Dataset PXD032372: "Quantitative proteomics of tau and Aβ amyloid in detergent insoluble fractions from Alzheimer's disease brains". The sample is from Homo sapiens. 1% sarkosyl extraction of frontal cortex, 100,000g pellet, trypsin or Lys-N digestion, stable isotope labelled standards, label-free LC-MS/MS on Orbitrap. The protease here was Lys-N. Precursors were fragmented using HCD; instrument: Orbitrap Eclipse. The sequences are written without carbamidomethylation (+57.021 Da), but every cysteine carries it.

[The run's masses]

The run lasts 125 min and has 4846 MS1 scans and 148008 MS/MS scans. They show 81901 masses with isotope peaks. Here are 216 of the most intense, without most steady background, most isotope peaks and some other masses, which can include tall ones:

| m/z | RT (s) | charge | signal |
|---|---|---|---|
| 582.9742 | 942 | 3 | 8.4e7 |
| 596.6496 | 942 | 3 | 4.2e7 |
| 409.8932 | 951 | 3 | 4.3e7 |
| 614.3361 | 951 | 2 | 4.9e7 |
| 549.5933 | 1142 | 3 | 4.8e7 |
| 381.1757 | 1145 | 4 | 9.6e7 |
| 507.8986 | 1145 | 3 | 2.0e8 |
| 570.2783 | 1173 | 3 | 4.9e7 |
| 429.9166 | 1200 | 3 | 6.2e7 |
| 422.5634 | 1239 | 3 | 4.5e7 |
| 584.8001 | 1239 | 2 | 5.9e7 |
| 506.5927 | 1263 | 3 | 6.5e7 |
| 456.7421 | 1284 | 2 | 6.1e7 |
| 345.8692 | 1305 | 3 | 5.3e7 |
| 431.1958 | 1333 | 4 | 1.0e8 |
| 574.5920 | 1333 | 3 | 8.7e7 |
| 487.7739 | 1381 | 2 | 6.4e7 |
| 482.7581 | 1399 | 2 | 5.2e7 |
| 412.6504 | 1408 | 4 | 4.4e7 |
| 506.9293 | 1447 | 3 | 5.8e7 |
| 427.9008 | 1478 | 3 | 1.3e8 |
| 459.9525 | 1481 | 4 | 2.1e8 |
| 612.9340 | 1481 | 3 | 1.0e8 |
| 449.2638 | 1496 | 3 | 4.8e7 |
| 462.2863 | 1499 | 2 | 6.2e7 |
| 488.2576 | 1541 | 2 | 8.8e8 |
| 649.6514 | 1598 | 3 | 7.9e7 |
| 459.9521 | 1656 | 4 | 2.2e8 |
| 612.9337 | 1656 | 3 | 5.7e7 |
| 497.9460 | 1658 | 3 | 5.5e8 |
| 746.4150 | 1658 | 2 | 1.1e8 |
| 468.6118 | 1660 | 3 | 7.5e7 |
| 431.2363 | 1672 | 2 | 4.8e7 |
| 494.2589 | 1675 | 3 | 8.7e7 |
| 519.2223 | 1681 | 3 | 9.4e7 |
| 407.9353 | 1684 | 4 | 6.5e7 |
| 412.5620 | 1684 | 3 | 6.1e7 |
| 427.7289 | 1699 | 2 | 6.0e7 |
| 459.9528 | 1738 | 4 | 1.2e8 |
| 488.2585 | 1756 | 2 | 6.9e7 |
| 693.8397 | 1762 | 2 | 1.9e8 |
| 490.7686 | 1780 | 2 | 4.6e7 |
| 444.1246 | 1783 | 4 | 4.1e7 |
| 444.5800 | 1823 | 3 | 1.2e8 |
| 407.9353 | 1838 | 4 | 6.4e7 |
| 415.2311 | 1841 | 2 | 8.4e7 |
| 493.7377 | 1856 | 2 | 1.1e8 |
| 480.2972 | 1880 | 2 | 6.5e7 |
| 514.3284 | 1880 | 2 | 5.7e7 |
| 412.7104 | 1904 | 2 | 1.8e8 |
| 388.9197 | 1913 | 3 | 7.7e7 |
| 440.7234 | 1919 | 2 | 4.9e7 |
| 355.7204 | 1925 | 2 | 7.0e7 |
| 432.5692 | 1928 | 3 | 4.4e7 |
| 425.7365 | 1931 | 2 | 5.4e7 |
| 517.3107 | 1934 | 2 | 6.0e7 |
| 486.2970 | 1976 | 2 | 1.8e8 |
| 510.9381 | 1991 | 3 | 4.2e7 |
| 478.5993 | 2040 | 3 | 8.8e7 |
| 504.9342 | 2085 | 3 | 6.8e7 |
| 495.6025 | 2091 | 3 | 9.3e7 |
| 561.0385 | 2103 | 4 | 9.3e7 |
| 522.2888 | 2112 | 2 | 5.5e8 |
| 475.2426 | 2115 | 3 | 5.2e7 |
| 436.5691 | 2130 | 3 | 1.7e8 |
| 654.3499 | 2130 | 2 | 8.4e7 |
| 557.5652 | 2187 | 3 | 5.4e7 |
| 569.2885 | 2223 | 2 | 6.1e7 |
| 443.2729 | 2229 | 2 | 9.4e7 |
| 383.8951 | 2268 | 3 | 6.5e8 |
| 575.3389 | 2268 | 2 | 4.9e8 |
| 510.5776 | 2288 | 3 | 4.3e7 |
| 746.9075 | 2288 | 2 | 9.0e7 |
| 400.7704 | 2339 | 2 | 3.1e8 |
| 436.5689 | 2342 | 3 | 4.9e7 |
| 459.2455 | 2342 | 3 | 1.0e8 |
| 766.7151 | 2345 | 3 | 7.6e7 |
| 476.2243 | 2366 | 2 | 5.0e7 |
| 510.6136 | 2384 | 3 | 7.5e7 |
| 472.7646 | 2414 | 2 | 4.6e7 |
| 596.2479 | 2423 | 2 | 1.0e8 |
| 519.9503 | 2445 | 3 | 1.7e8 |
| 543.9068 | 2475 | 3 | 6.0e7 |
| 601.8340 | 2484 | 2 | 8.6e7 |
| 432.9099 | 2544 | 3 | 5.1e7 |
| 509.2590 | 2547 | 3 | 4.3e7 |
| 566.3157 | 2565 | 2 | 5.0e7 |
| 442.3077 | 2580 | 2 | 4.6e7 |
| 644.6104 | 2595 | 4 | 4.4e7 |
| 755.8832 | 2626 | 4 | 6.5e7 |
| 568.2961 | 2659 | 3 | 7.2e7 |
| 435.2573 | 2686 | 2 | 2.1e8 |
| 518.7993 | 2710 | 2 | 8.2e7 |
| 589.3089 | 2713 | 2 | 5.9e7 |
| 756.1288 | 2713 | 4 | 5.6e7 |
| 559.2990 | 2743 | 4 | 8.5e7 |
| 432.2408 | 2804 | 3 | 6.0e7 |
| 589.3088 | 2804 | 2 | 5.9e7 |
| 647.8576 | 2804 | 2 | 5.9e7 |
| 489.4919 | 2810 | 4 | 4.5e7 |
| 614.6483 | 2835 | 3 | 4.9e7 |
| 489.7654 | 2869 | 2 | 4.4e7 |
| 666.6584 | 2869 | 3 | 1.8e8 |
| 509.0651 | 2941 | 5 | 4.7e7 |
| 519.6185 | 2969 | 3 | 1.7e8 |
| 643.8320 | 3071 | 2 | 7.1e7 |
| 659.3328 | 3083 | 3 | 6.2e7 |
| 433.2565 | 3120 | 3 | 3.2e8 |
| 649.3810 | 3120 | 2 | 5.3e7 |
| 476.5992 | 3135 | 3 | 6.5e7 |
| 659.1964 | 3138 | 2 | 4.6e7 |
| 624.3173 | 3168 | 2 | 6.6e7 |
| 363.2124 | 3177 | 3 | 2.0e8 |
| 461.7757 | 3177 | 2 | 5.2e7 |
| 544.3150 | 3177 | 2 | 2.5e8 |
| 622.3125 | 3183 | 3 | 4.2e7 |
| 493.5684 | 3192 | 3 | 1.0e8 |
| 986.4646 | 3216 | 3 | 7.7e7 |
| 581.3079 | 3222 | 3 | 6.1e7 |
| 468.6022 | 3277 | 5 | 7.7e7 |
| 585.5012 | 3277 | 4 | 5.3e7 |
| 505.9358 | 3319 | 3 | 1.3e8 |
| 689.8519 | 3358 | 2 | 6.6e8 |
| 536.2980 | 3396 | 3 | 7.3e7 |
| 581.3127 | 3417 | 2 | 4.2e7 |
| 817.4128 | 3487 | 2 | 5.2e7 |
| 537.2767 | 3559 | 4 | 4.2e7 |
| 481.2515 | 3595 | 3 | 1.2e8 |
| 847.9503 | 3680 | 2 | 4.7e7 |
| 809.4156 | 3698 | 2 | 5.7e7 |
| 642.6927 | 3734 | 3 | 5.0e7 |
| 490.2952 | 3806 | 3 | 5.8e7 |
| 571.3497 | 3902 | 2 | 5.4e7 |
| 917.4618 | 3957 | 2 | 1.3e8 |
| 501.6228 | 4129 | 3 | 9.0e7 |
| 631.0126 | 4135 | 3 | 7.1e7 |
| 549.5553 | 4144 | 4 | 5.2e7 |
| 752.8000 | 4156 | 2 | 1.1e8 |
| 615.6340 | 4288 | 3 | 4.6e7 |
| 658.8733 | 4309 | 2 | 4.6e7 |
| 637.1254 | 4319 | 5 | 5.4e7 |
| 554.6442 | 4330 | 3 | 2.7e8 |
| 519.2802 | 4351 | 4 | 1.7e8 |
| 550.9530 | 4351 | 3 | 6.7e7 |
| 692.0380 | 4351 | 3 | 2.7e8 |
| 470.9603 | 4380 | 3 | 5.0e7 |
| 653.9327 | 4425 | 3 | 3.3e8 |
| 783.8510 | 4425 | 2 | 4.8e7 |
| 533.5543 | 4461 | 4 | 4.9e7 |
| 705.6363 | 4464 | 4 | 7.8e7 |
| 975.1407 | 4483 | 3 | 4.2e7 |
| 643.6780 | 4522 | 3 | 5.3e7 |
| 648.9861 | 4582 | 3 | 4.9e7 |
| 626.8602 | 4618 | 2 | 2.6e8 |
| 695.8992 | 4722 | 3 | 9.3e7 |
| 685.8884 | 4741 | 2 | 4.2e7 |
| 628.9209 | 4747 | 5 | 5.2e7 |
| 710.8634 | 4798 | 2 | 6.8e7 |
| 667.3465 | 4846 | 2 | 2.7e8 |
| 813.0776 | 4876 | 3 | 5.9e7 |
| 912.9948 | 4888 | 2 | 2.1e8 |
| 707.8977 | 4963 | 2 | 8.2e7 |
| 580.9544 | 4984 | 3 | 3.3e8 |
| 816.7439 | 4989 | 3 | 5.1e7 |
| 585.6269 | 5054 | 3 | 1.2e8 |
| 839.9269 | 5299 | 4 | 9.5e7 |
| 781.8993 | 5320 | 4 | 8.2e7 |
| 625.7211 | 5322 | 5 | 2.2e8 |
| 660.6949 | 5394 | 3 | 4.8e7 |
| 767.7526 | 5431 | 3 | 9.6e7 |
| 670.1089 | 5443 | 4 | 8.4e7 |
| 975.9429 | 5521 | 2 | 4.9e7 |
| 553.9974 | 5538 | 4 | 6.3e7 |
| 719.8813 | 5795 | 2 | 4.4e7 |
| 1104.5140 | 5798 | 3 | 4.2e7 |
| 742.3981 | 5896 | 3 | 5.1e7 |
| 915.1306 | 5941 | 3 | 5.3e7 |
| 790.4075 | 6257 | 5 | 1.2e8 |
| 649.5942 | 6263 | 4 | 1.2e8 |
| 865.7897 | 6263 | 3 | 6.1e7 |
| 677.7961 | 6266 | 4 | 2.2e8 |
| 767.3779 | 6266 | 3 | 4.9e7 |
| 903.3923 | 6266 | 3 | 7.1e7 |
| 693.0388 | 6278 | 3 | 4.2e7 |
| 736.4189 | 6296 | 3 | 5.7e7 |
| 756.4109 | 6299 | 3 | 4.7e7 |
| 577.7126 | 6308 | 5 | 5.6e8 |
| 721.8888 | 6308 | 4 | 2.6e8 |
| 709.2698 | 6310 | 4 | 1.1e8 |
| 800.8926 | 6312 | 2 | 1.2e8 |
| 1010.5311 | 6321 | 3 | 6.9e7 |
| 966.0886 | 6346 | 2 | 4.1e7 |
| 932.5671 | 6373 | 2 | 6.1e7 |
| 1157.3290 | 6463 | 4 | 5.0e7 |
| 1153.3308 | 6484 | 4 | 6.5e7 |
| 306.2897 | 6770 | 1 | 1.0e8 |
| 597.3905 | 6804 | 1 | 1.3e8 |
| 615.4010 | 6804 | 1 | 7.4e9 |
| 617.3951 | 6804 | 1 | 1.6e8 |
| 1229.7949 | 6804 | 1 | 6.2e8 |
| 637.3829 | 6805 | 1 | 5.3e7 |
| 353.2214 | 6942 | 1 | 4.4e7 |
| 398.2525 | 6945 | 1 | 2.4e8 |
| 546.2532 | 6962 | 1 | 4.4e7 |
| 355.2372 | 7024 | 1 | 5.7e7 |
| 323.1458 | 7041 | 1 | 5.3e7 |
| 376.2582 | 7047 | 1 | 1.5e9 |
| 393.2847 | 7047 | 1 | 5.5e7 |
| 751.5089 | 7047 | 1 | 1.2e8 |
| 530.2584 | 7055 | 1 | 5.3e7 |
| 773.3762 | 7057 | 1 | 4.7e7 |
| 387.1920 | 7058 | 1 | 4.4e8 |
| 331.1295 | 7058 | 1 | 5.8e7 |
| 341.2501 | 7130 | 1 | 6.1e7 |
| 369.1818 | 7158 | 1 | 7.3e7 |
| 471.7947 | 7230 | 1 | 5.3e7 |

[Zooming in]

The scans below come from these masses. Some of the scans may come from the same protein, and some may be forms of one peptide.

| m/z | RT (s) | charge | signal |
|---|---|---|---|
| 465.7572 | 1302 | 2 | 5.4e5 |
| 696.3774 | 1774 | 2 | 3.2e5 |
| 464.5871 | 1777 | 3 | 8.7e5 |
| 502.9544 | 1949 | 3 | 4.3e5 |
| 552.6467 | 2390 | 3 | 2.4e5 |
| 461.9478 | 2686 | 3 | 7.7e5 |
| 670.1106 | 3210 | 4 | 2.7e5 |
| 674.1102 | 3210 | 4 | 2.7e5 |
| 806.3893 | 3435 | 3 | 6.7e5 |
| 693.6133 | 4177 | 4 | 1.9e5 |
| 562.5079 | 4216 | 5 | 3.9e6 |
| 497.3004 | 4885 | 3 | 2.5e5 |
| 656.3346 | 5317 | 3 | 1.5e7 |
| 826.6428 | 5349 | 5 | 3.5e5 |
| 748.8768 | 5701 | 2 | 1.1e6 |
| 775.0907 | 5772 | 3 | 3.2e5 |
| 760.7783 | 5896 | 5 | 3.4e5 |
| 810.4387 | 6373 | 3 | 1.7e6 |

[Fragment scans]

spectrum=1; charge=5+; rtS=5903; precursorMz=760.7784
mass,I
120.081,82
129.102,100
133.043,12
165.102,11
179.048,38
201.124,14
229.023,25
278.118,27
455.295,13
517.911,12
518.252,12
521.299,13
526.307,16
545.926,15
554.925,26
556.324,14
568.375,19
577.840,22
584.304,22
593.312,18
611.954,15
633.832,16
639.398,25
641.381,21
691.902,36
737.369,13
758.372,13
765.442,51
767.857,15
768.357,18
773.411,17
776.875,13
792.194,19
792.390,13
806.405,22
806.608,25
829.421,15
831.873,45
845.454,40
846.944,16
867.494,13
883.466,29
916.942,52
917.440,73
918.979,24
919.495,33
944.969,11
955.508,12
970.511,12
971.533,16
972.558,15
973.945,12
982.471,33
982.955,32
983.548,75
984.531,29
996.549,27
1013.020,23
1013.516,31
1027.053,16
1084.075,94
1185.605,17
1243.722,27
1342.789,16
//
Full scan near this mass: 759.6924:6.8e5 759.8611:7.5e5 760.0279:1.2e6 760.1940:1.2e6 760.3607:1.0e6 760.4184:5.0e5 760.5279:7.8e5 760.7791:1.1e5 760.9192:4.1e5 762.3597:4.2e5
Top hit: KEGSTHNWQHITDQIGMFCFTGLKPEQVERLI
Probability: 90%
Source protein: Aspartate aminotransferase, mitochondrial (GOT2, P00505)
Fragment annotation:
| m/z | ion |
|---|---|
| 120.081 | F immonium |
| 983.548 | y8+ |
| 917.440 | b16++ 13C |
| 916.942 | b16++ |
| 765.442 | y13++ |
| 831.873 | b14++ |
| 845.454 | y14++ |
| 691.902 | y12++ |
| 982.471 | b17++ |
| 1013.516 | y17++ 13C |
| 554.925 | b14+++ |
| 918.979 | y15++ |
| 1013.020 | y17++ |
| 641.381 | y11++ |
| 768.357 | b13++ 13C |
| 767.857 | b13++ |
| 556.324 | y9++ |
| 973.945 | b17-NH3++ |
| 133.043 | C(cam) immonium |

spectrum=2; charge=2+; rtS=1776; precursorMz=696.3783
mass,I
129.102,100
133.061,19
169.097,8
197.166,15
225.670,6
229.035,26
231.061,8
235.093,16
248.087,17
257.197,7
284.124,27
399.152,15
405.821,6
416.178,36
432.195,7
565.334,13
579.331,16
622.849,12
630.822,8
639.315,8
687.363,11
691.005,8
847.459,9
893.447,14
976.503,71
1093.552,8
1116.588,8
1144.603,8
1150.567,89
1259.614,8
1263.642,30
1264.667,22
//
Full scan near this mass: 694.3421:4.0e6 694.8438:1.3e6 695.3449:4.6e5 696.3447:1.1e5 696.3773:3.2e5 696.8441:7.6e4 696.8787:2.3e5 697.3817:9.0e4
Top hit: KIGSISRQSSLSE
Probability: 99%
Source protein: Kinesin-like protein KIF21A (KIF21A, Q7Z4S6)
Fragment annotation:
| m/z | ion |
|---|---|
| 1150.567 | y11+ |
| 1263.642 | y12+ |
| 235.093 | y2+ |
| 579.331 | b11++ |
| 893.447 | y8+ |
| 622.849 | b12++ |
| 687.363 | precursor-H2O++ |
| 1093.552 | y10+ |
Likely also present: KKGTVEGFEPADN (2+, m/z 696.34): y1+ 133.061, y2+ 248.087, b2+ 257.197, y4+ 416.178, b8+ 847.459, b9+ 976.503, b11+ 1144.603

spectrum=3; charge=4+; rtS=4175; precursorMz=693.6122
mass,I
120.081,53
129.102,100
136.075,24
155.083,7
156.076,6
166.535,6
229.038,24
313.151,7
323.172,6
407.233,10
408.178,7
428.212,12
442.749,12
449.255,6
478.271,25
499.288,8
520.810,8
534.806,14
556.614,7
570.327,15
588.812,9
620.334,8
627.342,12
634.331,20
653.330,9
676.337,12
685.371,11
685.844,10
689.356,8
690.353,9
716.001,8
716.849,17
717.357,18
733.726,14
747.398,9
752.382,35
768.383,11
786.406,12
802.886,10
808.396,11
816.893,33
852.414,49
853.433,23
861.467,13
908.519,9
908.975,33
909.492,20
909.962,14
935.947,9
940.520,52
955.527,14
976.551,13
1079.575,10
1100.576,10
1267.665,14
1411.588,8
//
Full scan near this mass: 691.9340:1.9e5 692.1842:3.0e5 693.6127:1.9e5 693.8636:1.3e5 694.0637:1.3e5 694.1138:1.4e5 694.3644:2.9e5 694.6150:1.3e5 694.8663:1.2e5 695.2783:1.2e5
Top hit: KSLREAQAALAEAQEDLESERVART
Probability: 90%
Source protein: Myosin-14 (MYH14, Q7Z406)
Fragment annotation:
| m/z | ion |
|---|---|
| 852.414 | y15++ |
| 752.382 | y13++ |
| 816.893 | y14++ |
| 478.271 | b9++ |
| 717.357 | y12++ 13C |
| 716.849 | y12++ |
| 570.327 | b11++ |
| 534.806 | b10++ |
| 955.527 | b9+ |
| 442.749 | b8++ |
| 808.396 | y14-NH3++ |
| 407.233 | b7++ |
| 935.947 | y17-NH3++ |
| 689.356 | precursor-NH3++++ |

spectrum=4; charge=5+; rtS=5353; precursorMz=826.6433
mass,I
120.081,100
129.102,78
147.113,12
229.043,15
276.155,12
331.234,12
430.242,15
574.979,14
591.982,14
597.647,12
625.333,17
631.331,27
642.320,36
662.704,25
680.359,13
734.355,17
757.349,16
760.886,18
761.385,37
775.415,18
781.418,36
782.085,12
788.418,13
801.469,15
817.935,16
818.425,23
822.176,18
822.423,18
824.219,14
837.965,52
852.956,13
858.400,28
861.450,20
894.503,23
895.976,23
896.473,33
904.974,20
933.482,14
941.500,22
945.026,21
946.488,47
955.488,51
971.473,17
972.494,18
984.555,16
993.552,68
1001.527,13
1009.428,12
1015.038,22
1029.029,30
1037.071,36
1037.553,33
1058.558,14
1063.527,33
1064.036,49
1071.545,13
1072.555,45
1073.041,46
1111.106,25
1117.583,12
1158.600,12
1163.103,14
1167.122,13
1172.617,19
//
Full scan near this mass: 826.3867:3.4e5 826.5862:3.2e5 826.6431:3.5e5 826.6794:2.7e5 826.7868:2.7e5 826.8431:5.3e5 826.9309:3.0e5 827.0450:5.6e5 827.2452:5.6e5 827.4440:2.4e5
Top hit: KNLTRATARAPYFSGSSTFSPTILSSDKETIEIIDLAK
Probability: 90%
Source protein: Kinesin-like protein KIF21A (KIF21A, Q7Z4S6)
Fragment annotation:
| m/z | ion |
|---|---|
| 120.081 | F immonium |
| 129.102 | y1-H2O+ |
| 993.552 | y18++ |
| 837.965 | y15++ |
| 955.488 | b18++ |
| 1064.036 | b20-NH3++ |
| 946.488 | b18-H2O++ |
| 1072.555 | b20++ |
| 1037.071 | y19++ |
| 781.418 | y14++ |
| 1063.527 | b20-H2O++ |
| 896.473 | b17-NH3++ |
| 1029.029 | b19++ |
| 662.704 | y18+++ |
| 894.503 | y16++ |
| 895.976 | b17-H2O++ |
| 945.026 | y17++ |
| 904.974 | b17++ |
| 861.450 | b16++ |
| 817.935 | b15++ |
| 984.555 | y18-H2O++ |
| 801.469 | y7+ |
| 852.956 | b16-NH3++ |
| 147.113 | y1+ |
| 331.234 | y3+ |
Likely also present: KNRPTSISWDGLDSGKLYTLVLTDPDAPSR (4+, m/z 826.43): y4+ 430.242, y6+ 642.320, y7+ 757.349, y9+ 971.473

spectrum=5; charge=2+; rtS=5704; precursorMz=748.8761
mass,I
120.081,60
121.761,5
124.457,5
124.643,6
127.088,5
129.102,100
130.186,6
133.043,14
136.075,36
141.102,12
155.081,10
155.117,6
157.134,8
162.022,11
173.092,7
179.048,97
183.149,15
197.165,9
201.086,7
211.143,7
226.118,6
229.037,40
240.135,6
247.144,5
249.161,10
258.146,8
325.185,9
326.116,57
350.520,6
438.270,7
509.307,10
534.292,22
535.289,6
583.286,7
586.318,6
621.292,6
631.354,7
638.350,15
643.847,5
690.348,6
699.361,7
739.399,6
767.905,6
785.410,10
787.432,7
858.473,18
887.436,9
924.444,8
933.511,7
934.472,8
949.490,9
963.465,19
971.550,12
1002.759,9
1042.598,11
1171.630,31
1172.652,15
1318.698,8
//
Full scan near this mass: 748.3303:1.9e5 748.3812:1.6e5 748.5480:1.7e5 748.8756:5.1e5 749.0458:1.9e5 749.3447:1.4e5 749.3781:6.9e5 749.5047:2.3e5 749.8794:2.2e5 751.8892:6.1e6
Top hit: KEYLPIGGLAEFC
Probability: 99%
Source protein: Aspartate aminotransferase, mitochondrial (GOT2, P00505)
Fragment annotation:
| m/z | ion |
|---|---|
| 179.048 | y1+ |
| 120.081 | F immonium |
| 326.116 | y2+ |
| 136.075 | Y immonium |
| 1171.630 | b11+ |
| 534.292 | b4+ |
| 963.465 | y9+ |
| 858.473 | b8+ |
| 183.149 | int LP-CO |
| 133.043 | C(cam) immonium |
| 971.550 | b9+ |
| 1042.598 | b10+ |
| 509.307 | int PIGGLA |
| 325.185 | int PIGG |
| 1318.698 | b12+ |
| 258.146 | b2+ |
| 173.092 | int AE-CO |
| 631.354 | b5+ |
| 201.086 | int AE |
| 211.143 | int LP |
| 438.270 | int PIGGL |
| 586.318 | b11++ |
| 240.135 | b2-H2O+ |

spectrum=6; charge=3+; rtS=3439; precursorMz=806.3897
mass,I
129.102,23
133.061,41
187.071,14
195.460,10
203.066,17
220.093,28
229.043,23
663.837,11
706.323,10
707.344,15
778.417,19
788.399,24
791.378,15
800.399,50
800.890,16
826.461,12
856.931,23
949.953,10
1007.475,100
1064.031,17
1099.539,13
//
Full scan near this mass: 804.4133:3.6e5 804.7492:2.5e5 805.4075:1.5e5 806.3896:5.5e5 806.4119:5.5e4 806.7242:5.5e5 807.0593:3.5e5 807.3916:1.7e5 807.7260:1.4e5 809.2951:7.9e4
Top hit: KARNLQDGQISDTGDLGEDIASN
Probability: 90%
Source protein: Kinesin-like protein KIF21A (KIF21A, Q7Z4S6)
Fragment annotation:
| m/z | ion |
|---|---|
| 1007.475 | b19++ |
| 800.399 | b15++ |
| 133.061 | y1+ |
| 220.093 | y2+ |
| 856.931 | b16++ |
| 1064.031 | b20++ |
| 203.066 | y2-NH3+ |
| 791.378 | b15-H2O++ |
| 187.071 | int GE |
| 1099.539 | b21++ |
| 826.461 | b7+ |
| 663.837 | b12++ |
| 949.953 | b18++ |

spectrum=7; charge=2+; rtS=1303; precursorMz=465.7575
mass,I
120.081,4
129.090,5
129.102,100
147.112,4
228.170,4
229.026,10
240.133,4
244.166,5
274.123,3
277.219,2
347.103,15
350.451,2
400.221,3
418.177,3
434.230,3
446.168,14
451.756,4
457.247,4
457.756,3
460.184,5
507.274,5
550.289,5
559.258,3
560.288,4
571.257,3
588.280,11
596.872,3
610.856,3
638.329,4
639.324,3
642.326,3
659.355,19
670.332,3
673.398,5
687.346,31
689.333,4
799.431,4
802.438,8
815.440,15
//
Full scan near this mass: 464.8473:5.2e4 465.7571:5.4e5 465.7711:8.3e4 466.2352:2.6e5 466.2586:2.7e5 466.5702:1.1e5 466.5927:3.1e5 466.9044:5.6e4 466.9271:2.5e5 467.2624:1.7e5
Top hit: KLCGEVKP
Probability: 90%
Source protein: Kinesin-like protein KIF21A (KIF21A, Q7Z4S6)
Fragment annotation:
| m/z | ion |
|---|---|
| 687.346 | b6+ |
| 659.355 | a6+ |
| 347.103 | int CGE |
| 815.440 | b7+ |
| 446.168 | int CGEV |
| 588.280 | b5+ |
| 460.184 | int LCGE |
| 244.166 | y2+ |
| 689.333 | y6+ |
| 457.247 | precursor-NH3++ |
| 560.288 | a5+ |
| 571.257 | b5-NH3+ |
| 670.332 | b6-NH3+ |

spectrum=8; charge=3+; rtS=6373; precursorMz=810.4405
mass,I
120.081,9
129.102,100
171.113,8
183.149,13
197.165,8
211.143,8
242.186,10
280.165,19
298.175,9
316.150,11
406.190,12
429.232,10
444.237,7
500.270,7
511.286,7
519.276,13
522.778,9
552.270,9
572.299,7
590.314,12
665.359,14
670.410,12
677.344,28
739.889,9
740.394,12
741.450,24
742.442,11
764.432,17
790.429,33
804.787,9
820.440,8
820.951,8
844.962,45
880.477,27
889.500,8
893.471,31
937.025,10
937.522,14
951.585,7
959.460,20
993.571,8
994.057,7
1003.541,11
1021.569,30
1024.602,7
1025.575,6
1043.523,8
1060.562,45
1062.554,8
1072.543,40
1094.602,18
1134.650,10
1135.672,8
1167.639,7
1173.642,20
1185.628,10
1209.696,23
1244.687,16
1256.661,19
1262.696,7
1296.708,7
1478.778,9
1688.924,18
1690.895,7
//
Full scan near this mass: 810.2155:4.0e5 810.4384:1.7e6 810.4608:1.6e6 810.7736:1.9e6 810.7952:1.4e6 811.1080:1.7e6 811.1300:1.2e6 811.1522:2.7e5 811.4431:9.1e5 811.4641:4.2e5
Top hit: KEGISINCGLLALGNVISALGDKS
Probability: 99%
Source protein: Kinesin-like protein KIF21A (KIF21A, Q7Z4S6)
Fragment annotation:
| m/z | ion |
|---|---|
| 1060.562 | y11+ |
| 1072.543 | b10+ |
| 790.429 | y8+ |
| 677.344 | y7+ |
| 1173.642 | y12+ |
| 959.460 | b9+ |
| 1256.661 | b12+ |
| 764.432 | y16++ |
| 1244.687 | y13+ |
| 519.276 | y5+ |
| 406.190 | y4+ |
| 590.314 | y6+ |
| 1003.541 | y10+ |
| 1185.628 | b11+ |
| 820.440 | b16++ |
| 889.500 | y9+ |
| 572.299 | y6-H2O+ |

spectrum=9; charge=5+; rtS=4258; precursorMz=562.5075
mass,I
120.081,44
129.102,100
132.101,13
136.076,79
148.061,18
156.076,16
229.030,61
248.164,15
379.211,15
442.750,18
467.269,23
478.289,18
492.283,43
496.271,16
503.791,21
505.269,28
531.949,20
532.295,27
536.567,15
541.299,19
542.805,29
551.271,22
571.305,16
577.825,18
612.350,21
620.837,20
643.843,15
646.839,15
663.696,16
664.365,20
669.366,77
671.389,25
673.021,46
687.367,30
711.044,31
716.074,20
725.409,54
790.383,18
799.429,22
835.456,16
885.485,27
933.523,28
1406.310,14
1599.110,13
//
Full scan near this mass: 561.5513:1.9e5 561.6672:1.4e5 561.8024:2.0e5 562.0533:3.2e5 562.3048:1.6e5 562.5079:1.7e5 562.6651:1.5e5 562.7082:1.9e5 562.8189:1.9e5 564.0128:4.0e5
Top hit: KDGRISVAGVTSSNVGYLAHAIHQVTK
Probability: 90%
Source protein: Aspartate aminotransferase, mitochondrial (GOT2, P00505)
Fragment annotation:
| m/z | ion |
|---|---|
| 129.102 | y1-H2O+ |
| 136.076 | Y immonium |
| 669.366 | y12++ |
| 492.283 | b10++ |
| 542.805 | b11++ |
| 933.523 | y8+ |
| 467.269 | y8++ |
| 612.350 | y5+ |
| 620.837 | b13-H2O++ |
| 442.750 | b9++ |
| 248.164 | y2+ |

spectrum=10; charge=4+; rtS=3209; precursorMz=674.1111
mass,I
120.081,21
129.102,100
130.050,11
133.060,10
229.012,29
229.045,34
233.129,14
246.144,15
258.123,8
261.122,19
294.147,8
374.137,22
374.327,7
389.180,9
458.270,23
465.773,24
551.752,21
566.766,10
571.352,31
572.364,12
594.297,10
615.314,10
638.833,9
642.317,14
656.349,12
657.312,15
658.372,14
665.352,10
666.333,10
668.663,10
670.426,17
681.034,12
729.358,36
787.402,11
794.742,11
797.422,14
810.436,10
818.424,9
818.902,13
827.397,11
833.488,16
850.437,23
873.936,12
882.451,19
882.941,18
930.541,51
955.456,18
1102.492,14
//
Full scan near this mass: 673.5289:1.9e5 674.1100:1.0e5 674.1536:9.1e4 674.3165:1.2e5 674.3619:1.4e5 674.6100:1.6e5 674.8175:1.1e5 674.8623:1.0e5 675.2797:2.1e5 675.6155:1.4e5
Top hit: KKM[Oxidation]NLGVGAYRDDNGKPYVLPSVR
Probability: 90%
Source protein: Aspartate aminotransferase, mitochondrial (GOT2, P00505)
Fragment annotation:
| m/z | ion |
|---|---|
| 129.102 | b2++ |
| 930.541 | y8+ |
| 571.352 | y5+ |
| 465.773 | y8++ |
| 458.270 | y4+ |
| 882.451 | b16++ |
| 670.426 | y6+ |
| 833.488 | y7+ |
| 873.936 | b16-NH3++ |
Likely also present: KPM[Oxidation]EINPEM[Oxidation]LN (2+, m/z 674.32): y1+ 133.060, y2+ 246.144, b5+ 615.314, b6+ 729.358, b8+ 955.456, b9+ 1102.492

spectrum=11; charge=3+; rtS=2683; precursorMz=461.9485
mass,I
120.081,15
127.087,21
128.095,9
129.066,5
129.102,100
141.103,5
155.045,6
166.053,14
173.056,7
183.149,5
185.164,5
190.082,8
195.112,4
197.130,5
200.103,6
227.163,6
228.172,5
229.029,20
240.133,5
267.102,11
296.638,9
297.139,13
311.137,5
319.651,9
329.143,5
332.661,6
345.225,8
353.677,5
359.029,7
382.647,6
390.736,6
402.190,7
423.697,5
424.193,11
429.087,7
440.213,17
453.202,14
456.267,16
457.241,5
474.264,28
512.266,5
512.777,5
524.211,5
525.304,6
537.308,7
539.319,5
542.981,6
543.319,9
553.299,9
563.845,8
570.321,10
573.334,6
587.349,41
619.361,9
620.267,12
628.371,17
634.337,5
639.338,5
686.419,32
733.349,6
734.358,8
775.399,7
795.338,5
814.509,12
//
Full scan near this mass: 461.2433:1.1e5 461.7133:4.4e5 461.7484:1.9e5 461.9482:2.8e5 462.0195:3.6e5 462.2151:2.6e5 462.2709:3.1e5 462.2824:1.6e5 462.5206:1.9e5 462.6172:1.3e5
Top hit: KEAQIKVLEGRL
Probability: 99%
Source protein: Kinesin-like protein KIF21A (KIF21A, Q7Z4S6)
Fragment annotation:
| m/z | ion |
|---|---|
| 587.349 | y5+ |
| 686.419 | y6+ |
| 474.264 | y4+ |
| 440.213 | b4-NH3+ |
| 628.371 | y11++ |
| 456.267 | precursor-NH3+++ |
| 814.509 | y7+ |
| 570.321 | b5+ |
| 553.299 | b5-NH3+ |
| 619.361 | y11-H2O++ |
| 563.845 | y10++ |
| 345.225 | y3+ |
| 390.736 | b7-NH3++ |
| 311.137 | int EAQ-H2O |
| 457.241 | b4+ |
| 329.143 | int EAQ |
| 240.133 | b2-H2O+ |

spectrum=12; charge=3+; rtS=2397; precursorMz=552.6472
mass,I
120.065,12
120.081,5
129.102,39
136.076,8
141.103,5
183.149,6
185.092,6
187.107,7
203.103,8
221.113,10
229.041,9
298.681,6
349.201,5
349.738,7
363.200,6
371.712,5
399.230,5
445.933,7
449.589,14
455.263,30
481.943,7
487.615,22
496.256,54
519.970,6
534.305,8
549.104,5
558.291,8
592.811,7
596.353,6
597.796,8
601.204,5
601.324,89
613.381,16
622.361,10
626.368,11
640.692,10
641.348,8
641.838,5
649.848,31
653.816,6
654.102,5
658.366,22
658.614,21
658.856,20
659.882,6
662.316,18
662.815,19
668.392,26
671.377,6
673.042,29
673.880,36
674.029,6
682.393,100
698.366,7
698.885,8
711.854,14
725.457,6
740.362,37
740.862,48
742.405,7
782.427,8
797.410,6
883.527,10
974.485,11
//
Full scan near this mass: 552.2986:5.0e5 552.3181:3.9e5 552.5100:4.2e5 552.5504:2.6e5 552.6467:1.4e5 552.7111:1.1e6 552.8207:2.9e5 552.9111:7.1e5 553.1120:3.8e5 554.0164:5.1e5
Top hit: KRAGVTCIVLPAENK
Probability: 45%
Other contenders: something unlisted, 55%
Source protein: Lon protease homolog, mitochondrial (LONP1, P36776), if the peptide is right
Fragment annotation:
| m/z | ion |
|---|---|
| 129.102 | y1-H2O+ |
| 613.381 | b6+ |
| 883.527 | y8+ |
| 558.291 | y5+ |
| 298.681 | b6-NH3++ |
| 671.377 | y6+ |
| 596.353 | b6-NH3+ |
| 641.838 | y12-H2O++ |

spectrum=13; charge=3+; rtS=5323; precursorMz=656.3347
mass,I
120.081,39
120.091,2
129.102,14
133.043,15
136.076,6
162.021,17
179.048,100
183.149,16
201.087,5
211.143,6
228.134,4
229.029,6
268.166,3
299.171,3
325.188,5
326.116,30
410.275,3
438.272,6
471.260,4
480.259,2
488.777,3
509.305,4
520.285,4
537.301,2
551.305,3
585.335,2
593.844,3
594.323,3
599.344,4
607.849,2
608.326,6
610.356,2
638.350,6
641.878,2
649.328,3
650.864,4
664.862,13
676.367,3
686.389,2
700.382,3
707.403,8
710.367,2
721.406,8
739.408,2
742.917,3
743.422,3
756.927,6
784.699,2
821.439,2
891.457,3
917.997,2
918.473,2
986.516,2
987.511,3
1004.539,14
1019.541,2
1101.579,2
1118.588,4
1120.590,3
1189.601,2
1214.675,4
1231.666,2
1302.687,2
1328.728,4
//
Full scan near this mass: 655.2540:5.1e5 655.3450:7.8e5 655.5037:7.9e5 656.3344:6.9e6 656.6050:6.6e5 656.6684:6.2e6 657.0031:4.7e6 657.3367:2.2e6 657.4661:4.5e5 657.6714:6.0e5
Against scan 5, this peptide measures about 470.24 Da heavier. Shared peaks include that scan's y1+ and y2+. Shifted by that mass, divided by the ion's charge: scan 5's b4+ to 1004.539 (b8+ here), b5+ to 1101.579 (b9+ here), b8+ to 1328.728 (b12+ here), b11++ to 821.439 (b15++ here).
Top hit: KNLDKEYLPIGGLAEFC
Probability: 99%
Source protein: Aspartate aminotransferase, mitochondrial (GOT2, P00505)
Fragment annotation:
| m/z | ion |
|---|---|
| 179.048 | y1+ |
| 120.081 | F immonium |
| 326.116 | y2+ |
| 183.149 | int LP-CO |
| 133.043 | C(cam) immonium |
| 1004.539 | b8+ |
| 664.862 | b12++ |
| 721.406 | b13++ |
| 136.076 | Y immonium |
| 211.143 | int LP |
| 756.927 | b14++ |
| 438.272 | int PIGGL |
| 201.087 | int AE |
| 325.188 | int PIGG |
| 509.305 | int PIGGLA |
| 1214.675 | b10+ |
| 471.260 | b4+ |
| 599.344 | b5+ |
| 1328.728 | b12+ |
| 228.134 | int NL |
| 891.457 | b7+ |
| 299.171 | int GGLA |
| 987.511 | b8-NH3+ |
| 551.305 | b9++ |
| 268.166 | int PIG |
| 986.516 | b8-H2O+ |
| 821.439 | b15++ |
| 607.849 | b10++ |
| 1101.579 | b9+ |

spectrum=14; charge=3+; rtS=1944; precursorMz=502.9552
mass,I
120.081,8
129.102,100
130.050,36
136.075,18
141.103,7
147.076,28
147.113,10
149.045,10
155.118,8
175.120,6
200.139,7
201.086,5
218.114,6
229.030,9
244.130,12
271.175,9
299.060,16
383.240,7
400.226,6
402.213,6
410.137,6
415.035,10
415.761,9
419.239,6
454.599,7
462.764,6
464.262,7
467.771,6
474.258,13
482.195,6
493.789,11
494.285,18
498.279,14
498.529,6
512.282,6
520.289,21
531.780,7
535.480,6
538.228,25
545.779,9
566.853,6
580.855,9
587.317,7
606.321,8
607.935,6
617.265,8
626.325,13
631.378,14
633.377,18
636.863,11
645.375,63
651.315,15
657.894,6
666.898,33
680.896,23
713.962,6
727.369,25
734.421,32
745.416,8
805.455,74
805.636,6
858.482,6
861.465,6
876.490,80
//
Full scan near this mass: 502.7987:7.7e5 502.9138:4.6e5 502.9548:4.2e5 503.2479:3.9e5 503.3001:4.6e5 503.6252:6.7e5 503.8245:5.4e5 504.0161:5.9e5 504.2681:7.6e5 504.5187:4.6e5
Top hit: KRDHQLRLLEAQ
Probability: 90%
Source protein: Kinesin-like protein KIF21A (KIF21A, Q7Z4S6)
Fragment annotation:
| m/z | ion |
|---|---|
| 645.375 | b10++ |
| 130.050 | y1-NH3+ |
| 147.076 | y1+ |
| 680.896 | b11++ |
| 636.863 | b10-NH3++ |
| 580.855 | b9++ |
| 400.226 | b3+ |
| 467.771 | b7++ |
| 218.114 | y2+ |
| 201.086 | y2-NH3+ |
Likely also present: KAATITPFR (2+, m/z 502.80): y1+ 175.120, b2+ 200.139, b3+ 271.175, y3+ 419.239, y4+ 520.289, y5+ 633.377, y6+ 734.421, y7+ 805.455, y8+ 876.490

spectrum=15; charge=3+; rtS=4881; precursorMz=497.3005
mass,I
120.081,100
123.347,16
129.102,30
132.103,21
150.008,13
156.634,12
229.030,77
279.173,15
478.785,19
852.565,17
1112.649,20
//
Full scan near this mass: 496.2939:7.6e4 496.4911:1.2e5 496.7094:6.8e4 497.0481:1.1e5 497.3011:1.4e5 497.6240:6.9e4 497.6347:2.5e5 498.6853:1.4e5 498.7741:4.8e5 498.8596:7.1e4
Top hit: KVRLAQPYVGVFL
Probability: 90%
Source protein: Lon protease homolog, mitochondrial (LONP1, P36776)
Fragment annotation:
| m/z | ion |
|---|---|
| 120.081 | F immonium |
| 132.103 | y1+ |
| 1112.649 | b10+ |
| 478.785 | b8++ |
| 279.173 | y2+ |

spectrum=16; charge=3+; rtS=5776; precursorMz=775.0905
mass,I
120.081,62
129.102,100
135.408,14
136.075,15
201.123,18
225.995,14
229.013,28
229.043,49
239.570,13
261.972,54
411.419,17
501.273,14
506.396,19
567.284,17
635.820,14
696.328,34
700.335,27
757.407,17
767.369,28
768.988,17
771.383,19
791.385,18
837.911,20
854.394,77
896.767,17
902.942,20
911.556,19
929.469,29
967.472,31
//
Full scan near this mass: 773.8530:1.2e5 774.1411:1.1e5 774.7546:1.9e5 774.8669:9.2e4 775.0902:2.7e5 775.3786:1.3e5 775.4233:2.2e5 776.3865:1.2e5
Top hit: KLLLQVESLTTELSAERSFSA via the M+1 peak
Probability: 90%
Source protein: Myosin-14 (MYH14, Q7Z406)
Fragment annotation:
| m/z | ion |
|---|---|
| 854.394 | y8+ |
| 120.081 | F immonium |
| 696.328 | y6+ |
| 967.472 | y9+ |
| 767.369 | y7+ |
| 911.556 | b8+ |
| 567.284 | y5+ |

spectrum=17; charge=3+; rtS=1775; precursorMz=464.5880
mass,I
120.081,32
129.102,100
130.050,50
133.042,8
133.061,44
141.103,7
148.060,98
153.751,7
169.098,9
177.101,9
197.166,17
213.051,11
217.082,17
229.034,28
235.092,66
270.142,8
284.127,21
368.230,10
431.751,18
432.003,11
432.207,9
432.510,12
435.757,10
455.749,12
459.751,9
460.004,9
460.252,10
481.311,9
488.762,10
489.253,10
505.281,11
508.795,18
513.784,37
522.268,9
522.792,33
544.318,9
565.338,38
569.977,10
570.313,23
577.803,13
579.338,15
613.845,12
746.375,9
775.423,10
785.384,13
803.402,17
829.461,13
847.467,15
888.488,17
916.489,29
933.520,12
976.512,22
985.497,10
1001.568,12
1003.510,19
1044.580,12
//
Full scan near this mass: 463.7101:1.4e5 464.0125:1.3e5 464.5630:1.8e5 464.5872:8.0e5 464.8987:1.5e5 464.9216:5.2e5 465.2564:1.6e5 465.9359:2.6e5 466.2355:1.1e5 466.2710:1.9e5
Top hit: KIGSISRQSSLSE
Probability: 90%
Source protein: Kinesin-like protein KIF21A (KIF21A, Q7Z4S6)
Fragment annotation:
| m/z | ion |
|---|---|
| 148.060 | y1+ |
| 235.092 | y2+ |
| 130.050 | y1-H2O+ |
| 513.784 | b10-H2O++ |
| 522.792 | b10++ |
| 217.082 | y2-H2O+ |
| 579.338 | b11++ |
| 613.845 | b12-H2O++ |
| 1044.580 | b10+ |
| 435.757 | b8++ |
| 368.230 | b4-H2O+ |
| 481.311 | b5-H2O+ |
| 141.103 | b3-H2O++ |

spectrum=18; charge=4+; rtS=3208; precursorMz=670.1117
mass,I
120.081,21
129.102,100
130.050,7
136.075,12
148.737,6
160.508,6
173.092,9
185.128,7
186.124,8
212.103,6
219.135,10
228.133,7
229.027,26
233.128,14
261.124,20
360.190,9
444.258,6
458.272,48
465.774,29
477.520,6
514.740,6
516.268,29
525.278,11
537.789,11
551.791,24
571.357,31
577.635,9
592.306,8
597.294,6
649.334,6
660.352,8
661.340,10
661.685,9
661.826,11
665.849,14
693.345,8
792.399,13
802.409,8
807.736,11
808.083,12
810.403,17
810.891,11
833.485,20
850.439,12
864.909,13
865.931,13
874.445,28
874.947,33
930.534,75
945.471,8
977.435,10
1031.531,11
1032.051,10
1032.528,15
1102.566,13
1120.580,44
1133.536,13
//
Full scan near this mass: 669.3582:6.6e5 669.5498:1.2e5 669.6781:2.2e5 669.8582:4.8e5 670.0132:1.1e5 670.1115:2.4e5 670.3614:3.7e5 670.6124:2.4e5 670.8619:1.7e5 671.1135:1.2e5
Compared with scan 10, the neutral mass is about 16.00 Da lighter. The peaks in common include that scan's b2++, y4+, y5+, y7+, y8+ and y8++. Moved by the same mass, divided by the ion's charge: that scan's b16++ to 874.445.
Top hit: KKMNLGVGAYRDDNGKPYVLPSVR
Probability: 90%
Source protein: Aspartate aminotransferase, mitochondrial (GOT2, P00505)
Fragment annotation:
| m/z | ion |
|---|---|
| 129.102 | b2++ |
| 930.534 | y8+ |
| 458.272 | y4+ |
| 874.947 | b16++ 13C |
| 571.357 | y5+ |
| 465.774 | y8++ |
| 874.445 | b16++ |
| 833.485 | y7+ |
| 261.124 | int PY |
| 810.403 | b15++ |
| 233.128 | int PY-CO |
| 665.849 | precursor-NH3++++ |
| 865.931 | b16-NH3++ |
| 850.439 | y23+++ |
| 136.075 | Y immonium |
| 807.736 | y22+++ |
| 1032.051 | y19++ |
| 360.190 | int PYV |
| 945.471 | y17-NH3++ |
| 186.124 | int GK |
| 228.133 | int NL |

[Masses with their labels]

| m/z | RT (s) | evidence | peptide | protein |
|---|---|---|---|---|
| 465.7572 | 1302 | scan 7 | KLCGEVKP | KIF21A |
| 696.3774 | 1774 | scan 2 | KIGSISRQSSLSE | KIF21A |
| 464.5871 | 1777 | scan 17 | KIGSISRQSSLSE | KIF21A |
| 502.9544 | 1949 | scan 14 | KRDHQLRLLEAQ | KIF21A |
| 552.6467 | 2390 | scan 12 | KRAGVTCIVLPAENK (only a guess) | LONP1, if the peptide is right |
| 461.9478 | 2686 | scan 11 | KEAQIKVLEGRL | KIF21A |
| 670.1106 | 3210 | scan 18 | KKMNLGVGAYRDDNGKPYVLPSVR | GOT2 |
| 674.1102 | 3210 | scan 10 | KKM[Oxidation]NLGVGAYRDDNGKPYVLPSVR | GOT2 |
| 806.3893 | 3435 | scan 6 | KARNLQDGQISDTGDLGEDIASN | KIF21A |
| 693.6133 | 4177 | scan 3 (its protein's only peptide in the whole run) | KSLREAQAALAEAQEDLESERVART | MYH14 (rests on one peptide) |
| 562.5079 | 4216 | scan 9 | KDGRISVAGVTSSNVGYLAHAIHQVTK | GOT2 |
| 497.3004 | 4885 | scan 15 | KVRLAQPYVGVFL | LONP1 |
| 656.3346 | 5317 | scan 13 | KNLDKEYLPIGGLAEFC | GOT2 |
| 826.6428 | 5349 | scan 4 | KNLTRATARAPYFSGSSTFSPTILSSDKETIEIIDLAK | KIF21A |
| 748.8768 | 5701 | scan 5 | KEYLPIGGLAEFC | GOT2 |
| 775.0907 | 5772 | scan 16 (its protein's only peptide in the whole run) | KLLLQVESLTTELSAERSFSA via the M+1 peak | MYH14 (rests on one peptide) |
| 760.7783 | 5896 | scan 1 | KEGSTHNWQHITDQIGMFCFTGLKPEQVERLI | GOT2 |
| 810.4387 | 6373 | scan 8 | KEGISINCGLLALGNVISALGDKS | KIF21A |

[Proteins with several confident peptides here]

- Scans 1, 5, 9, 10, 13 and 18: 5 peptides of Aspartate aminotransferase, mitochondrial (GOT2, P00505). These scans cover residues 58-81, 90-106, 364-395 and 404-430 of its 430 residues.
- Scans 2, 4, 6, 7, 8, 11, 14 and 17: 7 peptides of Kinesin-like protein KIF21A (KIF21A, Q7Z4S6). These scans cover residues 292-315, 505-542, 804-815, 1058-1069, 1142-1149, 1220-1232 and 1652-1674 of its 1674 residues.
- Scans 3 and 16: 2 peptides of Myosin-14 (MYH14, Q7Z406). These scans cover residues 1128-1152 and 1778-1798 of its 1995 residues.